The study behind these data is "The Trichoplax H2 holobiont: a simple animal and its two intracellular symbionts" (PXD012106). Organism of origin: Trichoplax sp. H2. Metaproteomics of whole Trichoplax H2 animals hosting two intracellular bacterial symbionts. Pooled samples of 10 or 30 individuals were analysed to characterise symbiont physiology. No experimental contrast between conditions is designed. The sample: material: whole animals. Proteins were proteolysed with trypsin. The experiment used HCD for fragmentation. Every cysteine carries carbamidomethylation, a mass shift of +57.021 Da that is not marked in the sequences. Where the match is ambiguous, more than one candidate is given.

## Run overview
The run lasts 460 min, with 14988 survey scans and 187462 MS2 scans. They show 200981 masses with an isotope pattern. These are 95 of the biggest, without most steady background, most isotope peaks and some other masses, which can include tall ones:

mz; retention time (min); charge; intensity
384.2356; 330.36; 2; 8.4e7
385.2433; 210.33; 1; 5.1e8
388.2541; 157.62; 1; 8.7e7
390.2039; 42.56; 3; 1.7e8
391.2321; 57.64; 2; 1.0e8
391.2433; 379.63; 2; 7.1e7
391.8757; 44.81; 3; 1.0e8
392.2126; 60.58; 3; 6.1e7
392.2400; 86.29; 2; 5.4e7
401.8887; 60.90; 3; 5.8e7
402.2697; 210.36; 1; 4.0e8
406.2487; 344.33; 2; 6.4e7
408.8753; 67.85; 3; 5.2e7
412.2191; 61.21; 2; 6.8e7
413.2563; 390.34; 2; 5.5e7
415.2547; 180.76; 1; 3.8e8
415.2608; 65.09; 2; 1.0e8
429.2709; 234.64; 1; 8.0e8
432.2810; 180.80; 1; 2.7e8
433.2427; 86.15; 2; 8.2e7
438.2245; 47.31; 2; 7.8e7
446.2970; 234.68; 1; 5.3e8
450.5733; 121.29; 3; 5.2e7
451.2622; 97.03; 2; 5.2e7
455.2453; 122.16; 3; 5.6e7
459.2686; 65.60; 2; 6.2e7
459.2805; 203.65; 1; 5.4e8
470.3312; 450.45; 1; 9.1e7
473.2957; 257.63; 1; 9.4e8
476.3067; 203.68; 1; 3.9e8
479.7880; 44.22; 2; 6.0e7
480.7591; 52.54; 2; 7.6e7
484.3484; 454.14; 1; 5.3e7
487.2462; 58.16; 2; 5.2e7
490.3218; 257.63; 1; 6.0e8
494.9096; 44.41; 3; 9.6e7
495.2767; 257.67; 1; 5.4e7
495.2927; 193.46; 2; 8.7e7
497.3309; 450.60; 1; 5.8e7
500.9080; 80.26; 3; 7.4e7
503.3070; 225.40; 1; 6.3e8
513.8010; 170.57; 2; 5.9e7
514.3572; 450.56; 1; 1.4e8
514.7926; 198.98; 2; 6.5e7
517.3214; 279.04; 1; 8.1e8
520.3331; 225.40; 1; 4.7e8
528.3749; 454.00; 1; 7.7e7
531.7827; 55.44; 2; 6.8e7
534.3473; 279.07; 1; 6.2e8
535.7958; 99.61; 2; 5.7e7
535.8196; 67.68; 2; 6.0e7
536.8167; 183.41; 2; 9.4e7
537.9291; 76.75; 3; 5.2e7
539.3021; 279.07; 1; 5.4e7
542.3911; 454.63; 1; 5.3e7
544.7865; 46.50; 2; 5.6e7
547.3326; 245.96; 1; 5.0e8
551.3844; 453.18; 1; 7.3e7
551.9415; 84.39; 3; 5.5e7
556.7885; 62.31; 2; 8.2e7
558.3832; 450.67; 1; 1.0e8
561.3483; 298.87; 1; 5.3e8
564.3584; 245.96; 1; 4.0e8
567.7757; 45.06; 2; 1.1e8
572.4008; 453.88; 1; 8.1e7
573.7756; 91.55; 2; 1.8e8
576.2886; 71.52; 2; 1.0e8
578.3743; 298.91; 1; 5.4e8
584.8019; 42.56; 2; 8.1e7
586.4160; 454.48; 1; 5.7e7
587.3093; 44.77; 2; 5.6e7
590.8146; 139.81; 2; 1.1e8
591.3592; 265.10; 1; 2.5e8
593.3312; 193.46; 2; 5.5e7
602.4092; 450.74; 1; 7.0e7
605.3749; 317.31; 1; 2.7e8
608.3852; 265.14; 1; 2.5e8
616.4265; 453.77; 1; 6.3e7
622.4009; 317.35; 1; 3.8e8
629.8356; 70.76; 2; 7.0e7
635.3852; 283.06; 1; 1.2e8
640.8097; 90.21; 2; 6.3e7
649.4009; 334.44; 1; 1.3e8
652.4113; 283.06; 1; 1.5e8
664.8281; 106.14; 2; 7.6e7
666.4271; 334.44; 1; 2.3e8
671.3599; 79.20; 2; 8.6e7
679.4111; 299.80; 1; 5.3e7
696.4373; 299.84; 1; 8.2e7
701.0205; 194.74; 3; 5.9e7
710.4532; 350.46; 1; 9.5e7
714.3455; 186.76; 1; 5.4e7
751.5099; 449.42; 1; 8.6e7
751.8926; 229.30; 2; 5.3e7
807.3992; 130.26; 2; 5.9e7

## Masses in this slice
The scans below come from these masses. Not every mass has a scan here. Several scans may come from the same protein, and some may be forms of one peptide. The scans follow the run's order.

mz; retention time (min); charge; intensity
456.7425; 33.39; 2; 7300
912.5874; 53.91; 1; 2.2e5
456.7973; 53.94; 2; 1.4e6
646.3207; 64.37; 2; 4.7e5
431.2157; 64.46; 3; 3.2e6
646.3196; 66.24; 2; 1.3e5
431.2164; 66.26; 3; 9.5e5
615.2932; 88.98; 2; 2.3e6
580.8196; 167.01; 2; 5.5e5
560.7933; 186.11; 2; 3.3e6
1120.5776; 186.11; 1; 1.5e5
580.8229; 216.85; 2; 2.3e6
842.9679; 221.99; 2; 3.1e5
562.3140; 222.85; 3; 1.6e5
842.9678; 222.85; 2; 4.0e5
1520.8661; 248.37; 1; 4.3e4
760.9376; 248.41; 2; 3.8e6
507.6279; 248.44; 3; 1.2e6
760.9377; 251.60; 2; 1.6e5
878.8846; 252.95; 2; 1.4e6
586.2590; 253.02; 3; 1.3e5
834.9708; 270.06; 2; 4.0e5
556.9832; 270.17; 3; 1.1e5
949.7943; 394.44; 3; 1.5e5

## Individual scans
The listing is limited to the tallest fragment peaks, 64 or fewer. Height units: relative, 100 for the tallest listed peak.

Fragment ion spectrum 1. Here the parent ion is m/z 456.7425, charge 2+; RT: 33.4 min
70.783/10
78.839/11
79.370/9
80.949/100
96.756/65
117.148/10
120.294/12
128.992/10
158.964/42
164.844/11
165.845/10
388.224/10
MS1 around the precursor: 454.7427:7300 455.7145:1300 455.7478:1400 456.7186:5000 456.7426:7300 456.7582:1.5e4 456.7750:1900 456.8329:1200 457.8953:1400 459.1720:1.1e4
Interpreted peaks: b4 = 388.224
Possible identities: {"TGTKTYNK": "tentative, 60%", "anything else": "tentative, 40%"}
From: Counting factor associated protein D (TRIADDRAFT_36902, B3RJ92, Trichoplax adhaerens), if the peptide is right

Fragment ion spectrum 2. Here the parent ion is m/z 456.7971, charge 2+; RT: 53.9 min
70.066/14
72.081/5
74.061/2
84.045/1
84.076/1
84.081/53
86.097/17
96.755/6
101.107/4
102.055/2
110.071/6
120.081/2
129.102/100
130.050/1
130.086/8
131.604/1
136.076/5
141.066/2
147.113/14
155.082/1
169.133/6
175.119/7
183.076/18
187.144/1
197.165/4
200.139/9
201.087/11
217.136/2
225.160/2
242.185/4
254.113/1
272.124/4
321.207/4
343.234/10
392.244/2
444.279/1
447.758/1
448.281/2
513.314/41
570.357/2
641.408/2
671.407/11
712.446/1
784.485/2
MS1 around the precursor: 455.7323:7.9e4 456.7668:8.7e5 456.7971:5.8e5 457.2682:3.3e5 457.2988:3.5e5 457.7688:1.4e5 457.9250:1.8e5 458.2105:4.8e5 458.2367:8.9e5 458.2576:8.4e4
Interpreted peaks: y1 = 147.113; y3 = 343.234; y4 = 444.279; y7 = 671.407; y8 = 784.485; b2 = 242.185; b6 = 570.357; y1-18 = 129.102; y1-17 = 130.086; b2-17 = 225.160; a1 = 101.107; p-17(2+) = 448.281; Imm-P = 70.066; Imm-V = 72.081; Imm-T = 74.061; Imm-K-17 = 84.081; Imm-L/I = 86.097
Possible identities: {"KLGAVTPVK": "confident, 98%"}
From: Counting factor associated protein D (TRIADDRAFT_36902, B3RJ92, Trichoplax adhaerens)

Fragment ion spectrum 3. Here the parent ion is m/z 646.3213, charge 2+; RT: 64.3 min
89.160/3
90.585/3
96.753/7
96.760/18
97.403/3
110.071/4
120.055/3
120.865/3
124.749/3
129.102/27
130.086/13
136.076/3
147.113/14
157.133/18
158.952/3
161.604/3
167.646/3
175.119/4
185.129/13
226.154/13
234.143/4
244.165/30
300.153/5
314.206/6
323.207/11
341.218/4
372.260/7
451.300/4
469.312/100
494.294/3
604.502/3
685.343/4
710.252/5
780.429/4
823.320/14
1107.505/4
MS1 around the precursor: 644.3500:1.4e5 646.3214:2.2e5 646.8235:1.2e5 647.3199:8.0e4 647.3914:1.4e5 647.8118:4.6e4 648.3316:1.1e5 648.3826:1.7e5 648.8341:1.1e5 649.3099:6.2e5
Interpreted peaks: y1 = 147.113; y3 = 372.260; y4 = 469.312; y9 = 1107.505; b2 = 185.129; b3 = 300.153; b7 = 823.320; y1-18 = 129.102; y1-17 = 130.086; y4-18 = 451.300; a2 = 157.133; internal-PK = 226.154; internal-PPK = 323.207
Possible identities: {"IADNM[Oxidation]FDPPKK": "confident, 99%"}
From: Counting factor associated protein D (TRIADDRAFT_36902, B3RJ92, Trichoplax adhaerens)

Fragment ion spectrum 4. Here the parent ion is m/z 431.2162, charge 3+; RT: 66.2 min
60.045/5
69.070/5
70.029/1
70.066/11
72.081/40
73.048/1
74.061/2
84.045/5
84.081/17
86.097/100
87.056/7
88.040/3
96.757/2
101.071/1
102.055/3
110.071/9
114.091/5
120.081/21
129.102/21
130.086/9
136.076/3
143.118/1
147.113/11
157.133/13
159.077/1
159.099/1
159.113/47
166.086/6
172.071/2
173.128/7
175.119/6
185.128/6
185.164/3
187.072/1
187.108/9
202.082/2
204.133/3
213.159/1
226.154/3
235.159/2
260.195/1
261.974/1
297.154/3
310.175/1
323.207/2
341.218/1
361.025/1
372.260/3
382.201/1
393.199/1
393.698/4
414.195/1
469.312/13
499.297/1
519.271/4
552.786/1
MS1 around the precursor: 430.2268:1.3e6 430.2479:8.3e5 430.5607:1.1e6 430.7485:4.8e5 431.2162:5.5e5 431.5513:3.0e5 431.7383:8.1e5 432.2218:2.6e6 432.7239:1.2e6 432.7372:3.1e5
Same neutral mass as scan 3, in a different charge state, but 2 min later. The peaks in common include scan 3's b2, y1, y3 and y4.
Interpreted peaks: y1 = 147.113; y1(2+) = 74.061; y3 = 372.260; y4 = 469.312; y4(2+) = 235.159; b2 = 185.128; b4 = 414.195; y1-18 = 129.102; y1-17 = 130.086; a2 = 157.133; internal-AD-28 = 159.077; internal-AD = 187.072; internal-PK = 226.154; internal-PPK = 323.207; Imm-P = 70.066; Imm-K-17 = 84.081; Imm-L/I = 86.097; Imm-N = 87.056; Imm-D = 88.040; Imm-F = 120.081
Possible identities: {"IADNM[Oxidation]FDPPKK": "fairly confident, 90%"}
From: Counting factor associated protein D (TRIADDRAFT_36902, B3RJ92, Trichoplax adhaerens)

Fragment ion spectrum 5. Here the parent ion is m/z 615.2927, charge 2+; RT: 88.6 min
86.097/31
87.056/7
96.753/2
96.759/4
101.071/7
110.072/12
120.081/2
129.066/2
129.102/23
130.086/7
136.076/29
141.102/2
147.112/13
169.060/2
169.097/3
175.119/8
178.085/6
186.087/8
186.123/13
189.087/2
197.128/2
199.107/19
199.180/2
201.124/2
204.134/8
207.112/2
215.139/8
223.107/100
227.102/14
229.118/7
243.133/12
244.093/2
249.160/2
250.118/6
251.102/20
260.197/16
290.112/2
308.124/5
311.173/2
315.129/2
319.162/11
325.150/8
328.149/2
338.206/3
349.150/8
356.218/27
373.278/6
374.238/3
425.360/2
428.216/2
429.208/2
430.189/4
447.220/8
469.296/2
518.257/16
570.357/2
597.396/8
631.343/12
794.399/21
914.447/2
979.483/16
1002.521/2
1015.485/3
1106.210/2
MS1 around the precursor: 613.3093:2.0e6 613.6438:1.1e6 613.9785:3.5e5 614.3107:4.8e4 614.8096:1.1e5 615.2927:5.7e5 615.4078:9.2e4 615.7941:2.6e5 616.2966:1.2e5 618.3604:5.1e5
Interpreted peaks: y1 = 147.112; y2 = 204.134; y3 = 319.162; y4 = 447.220; y5 = 518.257; y6 = 631.343; y7 = 794.399; y9 = 979.483; b2 = 251.102; b3 = 308.124; y1-18 = 129.102; y1-17 = 130.086; y2-18 = 186.123; y4-18 = 429.208; y4-17 = 430.189; b3-18 = 290.112; a2 = 223.107; internal-GQ = 186.087; internal-QD = 244.093; internal-AQD = 315.129; internal-YGQ = 349.150; internal-LAQD = 428.216; Imm-L/I = 86.097; Imm-Q = 101.071; Imm-Y = 136.076
Possible identities: {"SYGQYLAQDGK": "confident, 99%"}
From: Counting factor associated protein D (TRIADDRAFT_36902, B3RJ92, Trichoplax adhaerens)

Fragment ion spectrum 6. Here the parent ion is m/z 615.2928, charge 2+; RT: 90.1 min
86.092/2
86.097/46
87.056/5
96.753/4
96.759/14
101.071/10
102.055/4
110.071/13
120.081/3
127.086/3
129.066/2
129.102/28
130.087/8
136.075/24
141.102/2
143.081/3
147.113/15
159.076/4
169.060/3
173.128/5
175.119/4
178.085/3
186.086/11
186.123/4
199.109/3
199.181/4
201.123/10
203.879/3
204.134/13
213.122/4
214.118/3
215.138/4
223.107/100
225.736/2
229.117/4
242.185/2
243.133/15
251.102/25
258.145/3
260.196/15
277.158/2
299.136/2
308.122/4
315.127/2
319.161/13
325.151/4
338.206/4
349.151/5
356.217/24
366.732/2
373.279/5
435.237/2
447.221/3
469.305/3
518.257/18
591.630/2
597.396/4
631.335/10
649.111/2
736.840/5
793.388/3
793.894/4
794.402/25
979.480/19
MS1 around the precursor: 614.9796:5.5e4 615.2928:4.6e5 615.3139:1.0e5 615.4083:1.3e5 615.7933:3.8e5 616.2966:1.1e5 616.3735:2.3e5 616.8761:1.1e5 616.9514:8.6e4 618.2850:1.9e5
Same precursor as scan 5, but 2 min later. Shared peaks include scan 5's y1, y2, y3, y4, y5, y6, y7 and y9.
Interpreted peaks: y1 = 147.113; y2 = 204.134; y3 = 319.161; y4 = 447.221; y5 = 518.257; y6 = 631.335; y7 = 794.402; y9 = 979.480; b2 = 251.102; b3 = 308.122; y1-18 = 129.102; y1-17 = 130.087; y2-18 = 186.123; a2 = 223.107; internal-GQ = 186.086; internal-AQD = 315.127; internal-YGQ = 349.151; Imm-L/I = 86.097; Imm-Q = 101.071; Imm-Y = 136.075
Possible identities: {"SYGQYLAQDGK": "confident, 99%"}
From: Counting factor associated protein D (TRIADDRAFT_36902, B3RJ92, Trichoplax adhaerens)

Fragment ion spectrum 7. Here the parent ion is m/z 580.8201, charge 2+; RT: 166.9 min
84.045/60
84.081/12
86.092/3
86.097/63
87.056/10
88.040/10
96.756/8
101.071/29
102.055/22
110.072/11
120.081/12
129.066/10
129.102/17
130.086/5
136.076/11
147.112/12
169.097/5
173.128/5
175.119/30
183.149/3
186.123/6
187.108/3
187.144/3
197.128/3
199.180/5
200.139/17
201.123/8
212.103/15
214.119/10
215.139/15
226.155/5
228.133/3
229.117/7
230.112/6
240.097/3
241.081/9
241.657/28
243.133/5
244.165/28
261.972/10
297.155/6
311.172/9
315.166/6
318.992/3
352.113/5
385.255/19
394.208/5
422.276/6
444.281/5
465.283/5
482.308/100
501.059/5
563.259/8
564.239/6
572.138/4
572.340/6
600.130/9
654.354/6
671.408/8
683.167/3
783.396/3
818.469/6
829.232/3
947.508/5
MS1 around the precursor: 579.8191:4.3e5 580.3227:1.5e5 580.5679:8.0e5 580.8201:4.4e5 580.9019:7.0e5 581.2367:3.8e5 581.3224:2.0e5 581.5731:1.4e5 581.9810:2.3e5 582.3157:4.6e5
Interpreted peaks: y1 = 147.112; y2 = 244.165; y4 = 444.281; y5 = 572.340; y6 = 671.408; y7 = 818.469; b3 = 214.119; y1-18 = 129.102; y1-17 = 130.086; y2-18 = 226.155; a2 = 87.056; a3 = 186.123; internal-VQS-18 = 297.155; internal-VQS = 315.166; Imm-E-18 = 84.045; Imm-K-17 = 84.081; Imm-L/I = 86.097; Imm-Q = 101.071; Imm-E = 102.055; Imm-F = 120.081
Possible identities: {"GGVEFVQSIPK": "confident, 99%"}
From: Luciferin 4-monooxygenase (TRIADDRAFT_27462, B3S1X1, Trichoplax adhaerens)

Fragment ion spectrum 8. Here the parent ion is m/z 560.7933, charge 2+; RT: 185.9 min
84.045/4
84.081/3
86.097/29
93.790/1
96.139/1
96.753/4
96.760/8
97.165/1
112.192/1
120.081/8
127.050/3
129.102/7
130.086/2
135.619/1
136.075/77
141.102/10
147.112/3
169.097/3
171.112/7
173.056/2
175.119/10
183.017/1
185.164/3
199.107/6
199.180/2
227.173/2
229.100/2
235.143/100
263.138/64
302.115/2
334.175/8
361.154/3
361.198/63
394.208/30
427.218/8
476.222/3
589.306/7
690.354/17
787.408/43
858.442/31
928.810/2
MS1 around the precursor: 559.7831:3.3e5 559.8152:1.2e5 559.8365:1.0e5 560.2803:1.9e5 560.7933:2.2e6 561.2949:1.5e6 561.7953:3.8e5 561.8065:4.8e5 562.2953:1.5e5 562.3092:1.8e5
Interpreted peaks: y1 = 175.119; y2 = 361.198; y3 = 476.222; y4 = 589.306; y5 = 690.354; y6 = 787.408; y6(2+) = 394.208; y7 = 858.442; b2 = 263.138; b3 = 334.175; a2 = 235.143; internal-AP-28 = 141.102; internal-AP = 169.097; internal-VA = 171.112; internal-PT = 199.107; internal-DW = 302.115; internal-PTID = 427.218; Imm-L/I = 86.097; Imm-Y = 136.075
Possible identities: {"YVAPTIDWR": "confident, 99%"}
From: Counting factor associated protein D (TRIADDRAFT_36902, B3RJ92, Trichoplax adhaerens)

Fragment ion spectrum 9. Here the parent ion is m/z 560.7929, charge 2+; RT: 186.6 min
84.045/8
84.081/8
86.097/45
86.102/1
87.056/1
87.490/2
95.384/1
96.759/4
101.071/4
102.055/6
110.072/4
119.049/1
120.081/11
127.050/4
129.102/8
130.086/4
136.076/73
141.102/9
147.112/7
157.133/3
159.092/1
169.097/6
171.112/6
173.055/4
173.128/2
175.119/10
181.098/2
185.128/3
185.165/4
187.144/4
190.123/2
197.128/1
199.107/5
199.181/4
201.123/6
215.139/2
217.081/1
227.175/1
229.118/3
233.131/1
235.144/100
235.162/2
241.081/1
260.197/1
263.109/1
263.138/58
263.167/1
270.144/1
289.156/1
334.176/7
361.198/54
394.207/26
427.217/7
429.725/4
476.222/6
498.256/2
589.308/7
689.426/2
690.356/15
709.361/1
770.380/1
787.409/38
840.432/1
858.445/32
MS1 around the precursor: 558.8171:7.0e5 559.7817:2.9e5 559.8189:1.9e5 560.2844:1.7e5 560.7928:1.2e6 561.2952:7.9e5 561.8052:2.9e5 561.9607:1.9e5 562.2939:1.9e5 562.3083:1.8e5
The same precursor as scan 8. Recurring here: that scan's y1, y2, y3, y4, y5, y6, y6(2+) and y7.
Interpreted peaks: y1 = 175.119; y2 = 361.198; y3 = 476.222; y4 = 589.308; y5 = 690.356; y6 = 787.409; y6(2+) = 394.207; y7 = 858.445; y7(2+) = 429.725; b2 = 263.138; b3 = 334.176; y6-17 = 770.380; y7-18 = 840.432; a2 = 235.144; internal-AP-28 = 141.102; internal-AP = 169.097; internal-VA = 171.112; internal-PT-18 = 181.098; internal-TI-28 = 187.144; internal-TI-18 = 197.128; internal-PT = 199.107; internal-ID-28 = 201.123; internal-TI = 215.139; internal-ID = 229.118; internal-APT = 270.144; internal-PTID = 427.217; Imm-L/I = 86.097; Imm-Y = 136.076; Imm-W = 159.092
Possible identities: {"YVAPTIDWR": "confident, 99%"}
From: Counting factor associated protein D (TRIADDRAFT_36902, B3RJ92, Trichoplax adhaerens)

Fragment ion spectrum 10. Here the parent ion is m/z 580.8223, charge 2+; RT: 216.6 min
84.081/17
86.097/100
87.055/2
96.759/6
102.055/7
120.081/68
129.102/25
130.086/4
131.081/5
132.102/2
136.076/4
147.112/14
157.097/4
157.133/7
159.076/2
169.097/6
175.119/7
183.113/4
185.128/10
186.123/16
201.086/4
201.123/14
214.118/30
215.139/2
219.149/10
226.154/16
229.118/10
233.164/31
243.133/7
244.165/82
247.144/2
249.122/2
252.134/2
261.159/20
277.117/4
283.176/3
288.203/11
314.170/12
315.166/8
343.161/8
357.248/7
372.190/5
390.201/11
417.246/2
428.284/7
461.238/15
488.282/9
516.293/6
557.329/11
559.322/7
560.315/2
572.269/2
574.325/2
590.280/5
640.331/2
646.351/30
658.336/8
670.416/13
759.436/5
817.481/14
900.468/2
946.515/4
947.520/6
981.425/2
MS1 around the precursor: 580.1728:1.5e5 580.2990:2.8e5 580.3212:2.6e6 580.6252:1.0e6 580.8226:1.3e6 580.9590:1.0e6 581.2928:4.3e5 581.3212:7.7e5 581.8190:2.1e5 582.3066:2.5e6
Interpreted peaks: y1 = 147.112; y2 = 244.165; y3 = 357.248; y4 = 428.284; y5 = 557.329; y6 = 670.416; y7 = 817.481; y8 = 946.515; b3 = 214.118; b4 = 343.161; y1-18 = 129.102; y1-17 = 130.086; y2-18 = 226.154; a2 = 87.055; a3 = 186.123; a4 = 315.166; internal-GV = 157.097; internal-AI-28 = 157.133; internal-AI = 185.128; internal-EA = 201.086; internal-VE-28 = 201.123; internal-IE-28 = 215.139; internal-VE = 229.118; internal-FI-28 = 233.164; internal-IE = 243.133; internal-EF-28 = 249.122; internal-FI = 261.159; internal-EF = 277.117; internal-IEA = 314.170; internal-EFI-18 = 372.190; internal-EFI = 390.201; internal-FIEA = 461.238; Imm-K-17 = 84.081; Imm-L/I = 86.097; Imm-E = 102.055; Imm-F = 120.081; y8 M+1 = 947.520
Possible identities: {"GGVEFIEAIPK isolated at M+1": "fairly confident, 90%"}
From: Luciferin 4-monooxygenase (TRIADDRAFT_56199, B3RXG4, Trichoplax adhaerens)

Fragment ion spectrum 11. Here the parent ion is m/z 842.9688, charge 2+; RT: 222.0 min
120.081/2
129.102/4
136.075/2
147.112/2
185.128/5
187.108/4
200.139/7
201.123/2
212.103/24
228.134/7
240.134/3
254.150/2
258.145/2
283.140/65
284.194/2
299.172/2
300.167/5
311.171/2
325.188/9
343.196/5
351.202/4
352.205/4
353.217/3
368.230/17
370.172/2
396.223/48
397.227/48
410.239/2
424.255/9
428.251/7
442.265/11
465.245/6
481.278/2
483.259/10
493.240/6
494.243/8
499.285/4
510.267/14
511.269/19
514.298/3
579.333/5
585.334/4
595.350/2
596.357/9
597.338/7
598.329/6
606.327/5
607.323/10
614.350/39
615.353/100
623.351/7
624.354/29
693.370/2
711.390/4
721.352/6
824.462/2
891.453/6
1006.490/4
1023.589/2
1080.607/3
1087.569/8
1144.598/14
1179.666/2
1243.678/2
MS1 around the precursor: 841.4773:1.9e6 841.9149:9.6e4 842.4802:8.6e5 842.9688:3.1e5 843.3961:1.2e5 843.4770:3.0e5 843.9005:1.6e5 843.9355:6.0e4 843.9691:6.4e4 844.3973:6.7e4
Interpreted peaks: y1 = 147.112; y7 = 721.352; y9 = 891.453; y11 = 1087.569; y12 = 1144.598; y13 = 1243.678; b2 = 185.128; b3 = 284.194; b5 = 442.265; y1-18 = 129.102; y5-18 = 499.285; y12-64 = 1080.607; y13-64 = 1179.666; b4-18 = 353.217; b5-18 = 424.255
Possible identities: {"LAVSAVGPVAVGM[Oxidation]DAALK": "fairly confident, 90%"}
From: Counting factor associated protein D (TRIADDRAFT_36902, B3RJ92, Trichoplax adhaerens)

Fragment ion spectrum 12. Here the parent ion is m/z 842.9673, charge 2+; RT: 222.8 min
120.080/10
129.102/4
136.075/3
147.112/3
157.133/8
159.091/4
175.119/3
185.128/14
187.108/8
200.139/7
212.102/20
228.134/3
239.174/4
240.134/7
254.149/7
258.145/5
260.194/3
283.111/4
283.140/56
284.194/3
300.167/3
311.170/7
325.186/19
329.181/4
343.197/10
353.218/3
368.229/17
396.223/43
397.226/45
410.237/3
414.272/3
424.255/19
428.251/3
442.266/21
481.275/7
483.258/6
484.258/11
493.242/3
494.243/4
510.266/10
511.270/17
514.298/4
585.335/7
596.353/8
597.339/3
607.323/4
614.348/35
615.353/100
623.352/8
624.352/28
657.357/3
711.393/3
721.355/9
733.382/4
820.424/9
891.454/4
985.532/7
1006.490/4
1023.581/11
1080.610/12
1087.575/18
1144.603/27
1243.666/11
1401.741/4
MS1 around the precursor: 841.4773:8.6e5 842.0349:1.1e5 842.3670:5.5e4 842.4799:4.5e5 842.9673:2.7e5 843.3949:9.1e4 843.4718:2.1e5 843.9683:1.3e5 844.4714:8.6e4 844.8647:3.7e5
The same precursor as scan 11. Shared peaks include that scan's b3, b5, y1, y7, y9, y11, y12 and y13.
Interpreted peaks: y1 = 147.112; y2 = 260.194; y7 = 721.355; y8 = 820.424; y9 = 891.454; y11 = 1087.575; y12 = 1144.603; y13 = 1243.666; y15 = 1401.741; b2 = 185.128; b3 = 284.194; b5 = 442.266; y1-18 = 129.102; y7-64 = 657.357; y11-64 = 1023.581; b4-18 = 353.218; b5-18 = 424.255; a2 = 157.133; a5 = 414.272; internal-AVG = 228.134; internal-AVS-18 = 240.134; internal-VGP = 254.149; internal-AVS = 258.145; internal-AVGP = 325.186; internal-AVSA = 329.181
Possible identities: {"LAVSAVGPVAVGM[Oxidation]DAALK": "confident, 99%"}
From: Counting factor associated protein D (TRIADDRAFT_36902, B3RJ92, Trichoplax adhaerens)

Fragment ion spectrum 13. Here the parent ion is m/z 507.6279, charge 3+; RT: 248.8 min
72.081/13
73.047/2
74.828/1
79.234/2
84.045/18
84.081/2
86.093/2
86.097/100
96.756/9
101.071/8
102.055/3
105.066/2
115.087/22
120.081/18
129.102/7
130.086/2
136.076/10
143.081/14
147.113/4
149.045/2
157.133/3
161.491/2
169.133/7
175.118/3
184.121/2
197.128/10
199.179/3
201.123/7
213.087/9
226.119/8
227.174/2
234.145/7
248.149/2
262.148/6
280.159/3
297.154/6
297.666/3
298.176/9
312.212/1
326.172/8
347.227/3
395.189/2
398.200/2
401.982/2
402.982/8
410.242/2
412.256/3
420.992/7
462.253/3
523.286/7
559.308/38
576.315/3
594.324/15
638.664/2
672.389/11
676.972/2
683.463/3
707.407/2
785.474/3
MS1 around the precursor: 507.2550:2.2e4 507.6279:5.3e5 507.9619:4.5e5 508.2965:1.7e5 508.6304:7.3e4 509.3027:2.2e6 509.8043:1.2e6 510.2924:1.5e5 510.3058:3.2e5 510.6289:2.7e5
Interpreted peaks: y1 = 147.113; y2 = 234.145; y3 = 347.227; y4 = 462.253; y5 = 559.308; y5(2+) = 280.159; y6 = 672.389; y7 = 785.474; b2 = 143.081; y1-18 = 129.102; y1-17 = 130.086; a2 = 115.087; internal-PV-28 = 169.133; internal-PV = 197.128; internal-IL-28 = 199.179; internal-VT = 201.123; internal-PD = 213.087; internal-PQ = 226.119; internal-IL = 227.174; internal-PQA = 297.154; internal-PVT = 298.176; internal-LPD = 326.172; internal-TPQA = 398.200; internal-PQAI = 410.242; internal-PVTPQ = 523.286; internal-PVTPQA = 594.324; Imm-V = 72.081; Imm-Q-17 = 84.045; Imm-K-17 = 84.081; Imm-L/I = 86.097; Imm-Q = 101.071
Possible identities: {"AAPVTPQAILPDLSK": "confident, 99%"}
From: Counting factor associated protein D (TRIADDRAFT_36902, B3RJ92, Trichoplax adhaerens)

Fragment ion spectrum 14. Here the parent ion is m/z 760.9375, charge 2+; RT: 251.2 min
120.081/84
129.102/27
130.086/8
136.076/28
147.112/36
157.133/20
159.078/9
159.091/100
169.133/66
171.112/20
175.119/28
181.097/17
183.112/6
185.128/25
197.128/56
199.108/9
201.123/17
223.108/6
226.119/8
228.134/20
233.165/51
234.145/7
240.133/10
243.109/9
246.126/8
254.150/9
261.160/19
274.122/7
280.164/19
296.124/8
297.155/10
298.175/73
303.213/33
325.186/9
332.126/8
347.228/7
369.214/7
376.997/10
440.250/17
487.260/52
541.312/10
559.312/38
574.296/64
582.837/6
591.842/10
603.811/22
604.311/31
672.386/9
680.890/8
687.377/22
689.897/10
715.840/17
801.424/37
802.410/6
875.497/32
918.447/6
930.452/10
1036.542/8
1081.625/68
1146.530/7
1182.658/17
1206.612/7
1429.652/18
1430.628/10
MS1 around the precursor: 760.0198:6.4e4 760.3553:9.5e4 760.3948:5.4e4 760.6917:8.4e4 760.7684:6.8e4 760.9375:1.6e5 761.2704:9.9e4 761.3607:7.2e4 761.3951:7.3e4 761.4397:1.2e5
Same neutral mass as scan 13, at another charge, but 2 min later. Recurring here: scan 13's y1, y2, y3, y5 and y6.
Interpreted peaks: y1 = 147.112; y2 = 234.145; y3 = 347.228; y5 = 559.312; y6 = 672.386; y10 = 1081.625; y10(2+) = 541.312; y11 = 1182.658; y11(2+) = 591.842; y13(2+) = 689.897; b3 = 240.133; b5 = 440.250; y1-18 = 129.102; y1-17 = 130.086; y11-18(2+) = 582.837; y13-18(2+) = 680.890
Possible identities: {"AAPVTPQAILPDLSK": "confident, 99%"}
From: Counting factor associated protein D (TRIADDRAFT_36902, B3RJ92, Trichoplax adhaerens)

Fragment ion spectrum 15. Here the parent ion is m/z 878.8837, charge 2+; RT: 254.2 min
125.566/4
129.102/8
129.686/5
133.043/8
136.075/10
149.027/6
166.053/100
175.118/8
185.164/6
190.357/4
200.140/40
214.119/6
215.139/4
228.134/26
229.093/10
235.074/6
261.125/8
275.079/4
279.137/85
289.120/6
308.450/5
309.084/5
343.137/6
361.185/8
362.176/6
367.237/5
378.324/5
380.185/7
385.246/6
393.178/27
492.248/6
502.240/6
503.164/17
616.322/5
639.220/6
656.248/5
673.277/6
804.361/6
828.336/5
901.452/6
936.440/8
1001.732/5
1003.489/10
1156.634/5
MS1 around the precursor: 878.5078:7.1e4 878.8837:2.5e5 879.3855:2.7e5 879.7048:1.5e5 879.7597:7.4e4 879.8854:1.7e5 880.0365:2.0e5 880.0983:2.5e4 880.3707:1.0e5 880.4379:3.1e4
Interpreted peaks: y1 = 166.053; y2 = 279.137; y3 = 393.178; y4 = 492.248; b2 = 229.093; b3 = 343.137; b4 = 503.164; b6 = 673.277; y2-64 = 215.139; y2-18 = 261.125; b6-17 = 656.248; b8-17 = 828.336; internal-NI-28 = 200.140; internal-VN = 214.119; internal-NI = 228.134; internal-NC = 275.079; internal-FVN = 361.185; Imm-C(cam) = 133.043
Possible identities: {"NNNCGIATDASFVNIM[Oxidation]": "confident, 99%"}
From: Counting factor associated protein D (TRIADDRAFT_36902, B3RJ92, Trichoplax adhaerens)

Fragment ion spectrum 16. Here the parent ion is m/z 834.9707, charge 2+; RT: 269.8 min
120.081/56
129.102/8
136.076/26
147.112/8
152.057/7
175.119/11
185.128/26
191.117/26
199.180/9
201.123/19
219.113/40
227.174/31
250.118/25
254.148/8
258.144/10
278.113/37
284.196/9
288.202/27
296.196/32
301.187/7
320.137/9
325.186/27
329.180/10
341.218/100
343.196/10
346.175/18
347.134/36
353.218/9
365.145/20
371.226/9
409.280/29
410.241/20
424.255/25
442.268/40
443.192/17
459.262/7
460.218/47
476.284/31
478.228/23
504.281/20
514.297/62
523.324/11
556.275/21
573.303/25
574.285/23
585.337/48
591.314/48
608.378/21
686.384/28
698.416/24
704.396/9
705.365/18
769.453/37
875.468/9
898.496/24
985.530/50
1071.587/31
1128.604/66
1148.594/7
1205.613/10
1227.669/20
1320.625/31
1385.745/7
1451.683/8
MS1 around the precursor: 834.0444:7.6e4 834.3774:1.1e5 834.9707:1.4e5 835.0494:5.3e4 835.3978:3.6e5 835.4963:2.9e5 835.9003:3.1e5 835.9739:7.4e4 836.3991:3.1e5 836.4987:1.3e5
Relative to scan 12, this peptide measures about 15.99 Da lighter. Recurring here: that scan's b2, b3, b5 and y1. Shifted by that mass: that scan's y7 to 705.365, y9 to 875.468, y11 to 1071.587, y12 to 1128.604, y13 to 1227.669.
Interpreted peaks: y1 = 147.112; y7 = 705.365; y9 = 875.468; y11 = 1071.587; y12 = 1128.604; y13 = 1227.669; y15 = 1385.745; b2 = 185.128; b3 = 284.196; b4 = 371.226; b5 = 442.268; y1-18 = 129.102; b4-18 = 353.218; b5-18 = 424.255; b6-18 = 523.324
Possible identities: {"LAVSAVGPVAVGMDAALK": "confident, 99%"}
From: Counting factor associated protein D (TRIADDRAFT_36902, B3RJ92, Trichoplax adhaerens)
Probably mixed in: FAMDGYSEALAPELR/2 at m/z 835.40, with y1 = 175.119; b2 = 219.113; y2 = 288.202; y4 = 514.297; y5 = 585.337; y6 = 698.416; y7 = 769.453; y8 = 898.496; y9 = 985.530; y10 = 1148.594; y11 = 1205.613; y13 = 1451.683

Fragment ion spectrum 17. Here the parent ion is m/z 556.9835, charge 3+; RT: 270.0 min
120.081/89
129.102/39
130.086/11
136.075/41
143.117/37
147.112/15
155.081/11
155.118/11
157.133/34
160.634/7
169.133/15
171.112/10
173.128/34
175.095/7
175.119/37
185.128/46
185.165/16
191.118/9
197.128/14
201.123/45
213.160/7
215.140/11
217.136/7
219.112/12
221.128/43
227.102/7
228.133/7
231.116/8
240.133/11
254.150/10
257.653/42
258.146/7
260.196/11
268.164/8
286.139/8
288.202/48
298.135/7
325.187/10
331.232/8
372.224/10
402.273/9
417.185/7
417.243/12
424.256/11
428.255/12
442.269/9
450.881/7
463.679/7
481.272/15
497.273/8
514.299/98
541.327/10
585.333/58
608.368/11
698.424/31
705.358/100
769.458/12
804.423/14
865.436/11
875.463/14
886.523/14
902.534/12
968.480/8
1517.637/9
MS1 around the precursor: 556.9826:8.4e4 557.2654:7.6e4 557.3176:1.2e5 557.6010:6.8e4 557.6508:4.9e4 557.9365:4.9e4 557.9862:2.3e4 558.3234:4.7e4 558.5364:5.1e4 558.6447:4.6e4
Same neutral mass as scan 16, in a different charge state and at about the same time. Shared peaks include scan 16's b2, b5, y1, y7 and y9.
Interpreted peaks: y1 = 147.112; y2 = 260.196; y3 = 331.232; y4 = 402.273; y7 = 705.358; y8 = 804.423; y9 = 875.463; b2 = 185.128; b5 = 442.269; b6 = 541.327; y1-18 = 129.102; y1-17 = 130.086; b5-18 = 424.256; a2 = 157.133; internal-AVG = 228.133; internal-AVS-18 = 240.133; internal-VGP = 254.150; internal-AVS = 258.146; internal-PVA = 268.164; internal-AVGP = 325.187
Possible identities: {"LAVSAVGPVAVGMDAALK": "confident, 99%"}
From: Counting factor associated protein D (TRIADDRAFT_36902, B3RJ92, Trichoplax adhaerens)

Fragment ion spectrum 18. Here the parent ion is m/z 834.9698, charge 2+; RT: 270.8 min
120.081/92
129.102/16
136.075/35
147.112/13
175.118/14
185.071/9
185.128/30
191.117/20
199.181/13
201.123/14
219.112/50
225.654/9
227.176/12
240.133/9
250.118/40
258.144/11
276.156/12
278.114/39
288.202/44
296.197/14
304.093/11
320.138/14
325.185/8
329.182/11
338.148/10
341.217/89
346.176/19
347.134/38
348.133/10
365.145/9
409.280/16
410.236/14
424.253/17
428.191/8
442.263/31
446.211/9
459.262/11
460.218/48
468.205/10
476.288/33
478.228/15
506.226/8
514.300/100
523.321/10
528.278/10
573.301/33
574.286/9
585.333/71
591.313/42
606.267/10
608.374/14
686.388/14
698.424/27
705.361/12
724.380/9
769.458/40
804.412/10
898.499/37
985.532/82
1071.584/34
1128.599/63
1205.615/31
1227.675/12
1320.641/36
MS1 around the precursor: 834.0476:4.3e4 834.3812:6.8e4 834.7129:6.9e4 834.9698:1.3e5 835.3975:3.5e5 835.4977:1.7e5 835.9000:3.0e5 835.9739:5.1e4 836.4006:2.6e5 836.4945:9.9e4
The same precursor as scan 16. Recurring here: scan 16's b2, b5, y1, y7, y11, y12 and y13.
Interpreted peaks: y1 = 147.112; y7 = 705.361; y11 = 1071.584; y12 = 1128.599; y13 = 1227.675; b2 = 185.128; b5 = 442.263; y1-18 = 129.102; b5-18 = 424.253; b6-18 = 523.321
Possible identities: {"LAVSAVGPVAVGMDAALK": "fairly confident, 90%"}
From: Counting factor associated protein D (TRIADDRAFT_36902, B3RJ92, Trichoplax adhaerens)
Probably mixed in: FAMDGYSEALAPELR/2 at m/z 835.40, with y1 = 175.118; b2 = 219.112; y2 = 288.202; y4 = 514.300; y5 = 585.333; y7 = 769.458; y8 = 898.499; y9 = 985.532; y11 = 1205.615; y12 = 1320.641

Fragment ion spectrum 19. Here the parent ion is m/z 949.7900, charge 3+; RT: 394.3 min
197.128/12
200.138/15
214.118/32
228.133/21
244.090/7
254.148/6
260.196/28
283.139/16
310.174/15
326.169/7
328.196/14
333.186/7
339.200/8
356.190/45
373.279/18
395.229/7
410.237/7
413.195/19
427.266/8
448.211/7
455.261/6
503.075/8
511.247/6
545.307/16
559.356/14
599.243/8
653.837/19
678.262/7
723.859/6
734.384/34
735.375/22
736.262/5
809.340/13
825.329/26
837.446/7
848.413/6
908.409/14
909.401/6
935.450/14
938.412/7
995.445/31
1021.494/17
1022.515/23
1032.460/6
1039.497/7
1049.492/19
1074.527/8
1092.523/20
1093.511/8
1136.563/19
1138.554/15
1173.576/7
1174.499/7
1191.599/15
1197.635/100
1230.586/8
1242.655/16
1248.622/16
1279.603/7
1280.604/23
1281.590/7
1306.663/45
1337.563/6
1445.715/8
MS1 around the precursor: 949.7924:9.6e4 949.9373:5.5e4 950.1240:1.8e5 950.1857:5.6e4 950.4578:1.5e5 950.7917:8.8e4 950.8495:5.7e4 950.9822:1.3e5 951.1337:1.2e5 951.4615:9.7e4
Interpreted peaks: y2 = 260.196; y3 = 373.279; y4 = 559.356; y6 = 837.446; y8 = 1022.515; y9 = 1136.563; b7 = 809.340; b8 = 908.409; b9 = 1021.494; b9(2+) = 511.247; b10 = 1092.523; b11 = 1191.599; b12 = 1248.622; b10-18 = 1074.527; b11-18 = 1173.576; b12-18 = 1230.586; internal-AVG = 228.133
Possible identities: {"EQDLDHAVLAVGYGNENGQDYWIIK": "confident, 99%"}
From: Counting factor associated protein D (TRIADDRAFT_36902, B3RJ92, Trichoplax adhaerens)

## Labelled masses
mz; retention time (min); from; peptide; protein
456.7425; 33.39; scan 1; TGTKTYNK (uncertain); Counting factor associated protein D (B3RJ92), if the peptide is right
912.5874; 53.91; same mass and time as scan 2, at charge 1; KLGAVTPVK; Counting factor associated protein D (B3RJ92)
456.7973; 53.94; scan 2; KLGAVTPVK; Counting factor associated protein D (B3RJ92)
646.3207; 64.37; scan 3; IADNM[Oxidation]FDPPKK; Counting factor associated protein D (B3RJ92)
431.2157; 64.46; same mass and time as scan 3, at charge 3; IADNM[Oxidation]FDPPKK; Counting factor associated protein D (B3RJ92)
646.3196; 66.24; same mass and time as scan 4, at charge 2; IADNM[Oxidation]FDPPKK; Counting factor associated protein D (B3RJ92)
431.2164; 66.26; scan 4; IADNM[Oxidation]FDPPKK; Counting factor associated protein D (B3RJ92)
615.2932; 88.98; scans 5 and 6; SYGQYLAQDGK; Counting factor associated protein D (B3RJ92)
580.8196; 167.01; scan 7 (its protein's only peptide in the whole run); GGVEFVQSIPK; Luciferin 4-monooxygenase (B3S1X1) (rests on one peptide)
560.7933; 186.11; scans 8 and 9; YVAPTIDWR; Counting factor associated protein D (B3RJ92)
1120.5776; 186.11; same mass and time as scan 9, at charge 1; YVAPTIDWR; Counting factor associated protein D (B3RJ92)
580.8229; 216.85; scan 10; GGVEFIEAIPK isolated at M+1; Luciferin 4-monooxygenase (B3RXG4)
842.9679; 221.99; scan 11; LAVSAVGPVAVGM[Oxidation]DAALK; Counting factor associated protein D (B3RJ92)
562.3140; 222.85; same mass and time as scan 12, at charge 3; LAVSAVGPVAVGM[Oxidation]DAALK; Counting factor associated protein D (B3RJ92)
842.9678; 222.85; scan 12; LAVSAVGPVAVGM[Oxidation]DAALK; Counting factor associated protein D (B3RJ92)
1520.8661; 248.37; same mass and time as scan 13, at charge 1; AAPVTPQAILPDLSK; Counting factor associated protein D (B3RJ92)
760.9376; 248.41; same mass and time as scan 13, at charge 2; AAPVTPQAILPDLSK; Counting factor associated protein D (B3RJ92)
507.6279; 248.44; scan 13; AAPVTPQAILPDLSK; Counting factor associated protein D (B3RJ92)
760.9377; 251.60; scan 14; AAPVTPQAILPDLSK; Counting factor associated protein D (B3RJ92)
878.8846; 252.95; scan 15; NNNCGIATDASFVNIM[Oxidation]; Counting factor associated protein D (B3RJ92)
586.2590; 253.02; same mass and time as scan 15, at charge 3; NNNCGIATDASFVNIM[Oxidation]; Counting factor associated protein D (B3RJ92)
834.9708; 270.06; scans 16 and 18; LAVSAVGPVAVGMDAALK; Counting factor associated protein D (B3RJ92)
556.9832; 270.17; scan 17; LAVSAVGPVAVGMDAALK; Counting factor associated protein D (B3RJ92)
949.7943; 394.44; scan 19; EQDLDHAVLAVGYGNENGQDYWIIK; Counting factor associated protein D (B3RJ92)

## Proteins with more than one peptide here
- Scans 2, 3, 4, 5, 6, 8, 9, 11, 12, 13, 14, 15, 16, 17, 18 and 19: 8 peptides of Counting factor associated protein D (TRIADDRAFT_36902, B3RJ92, Trichoplax adhaerens). These scans cover residues 107-121, 194-204, 324-341, 412-422, 450-467, 486-510 and 529-544 of its 544 residues. Scan 1 may belong here too.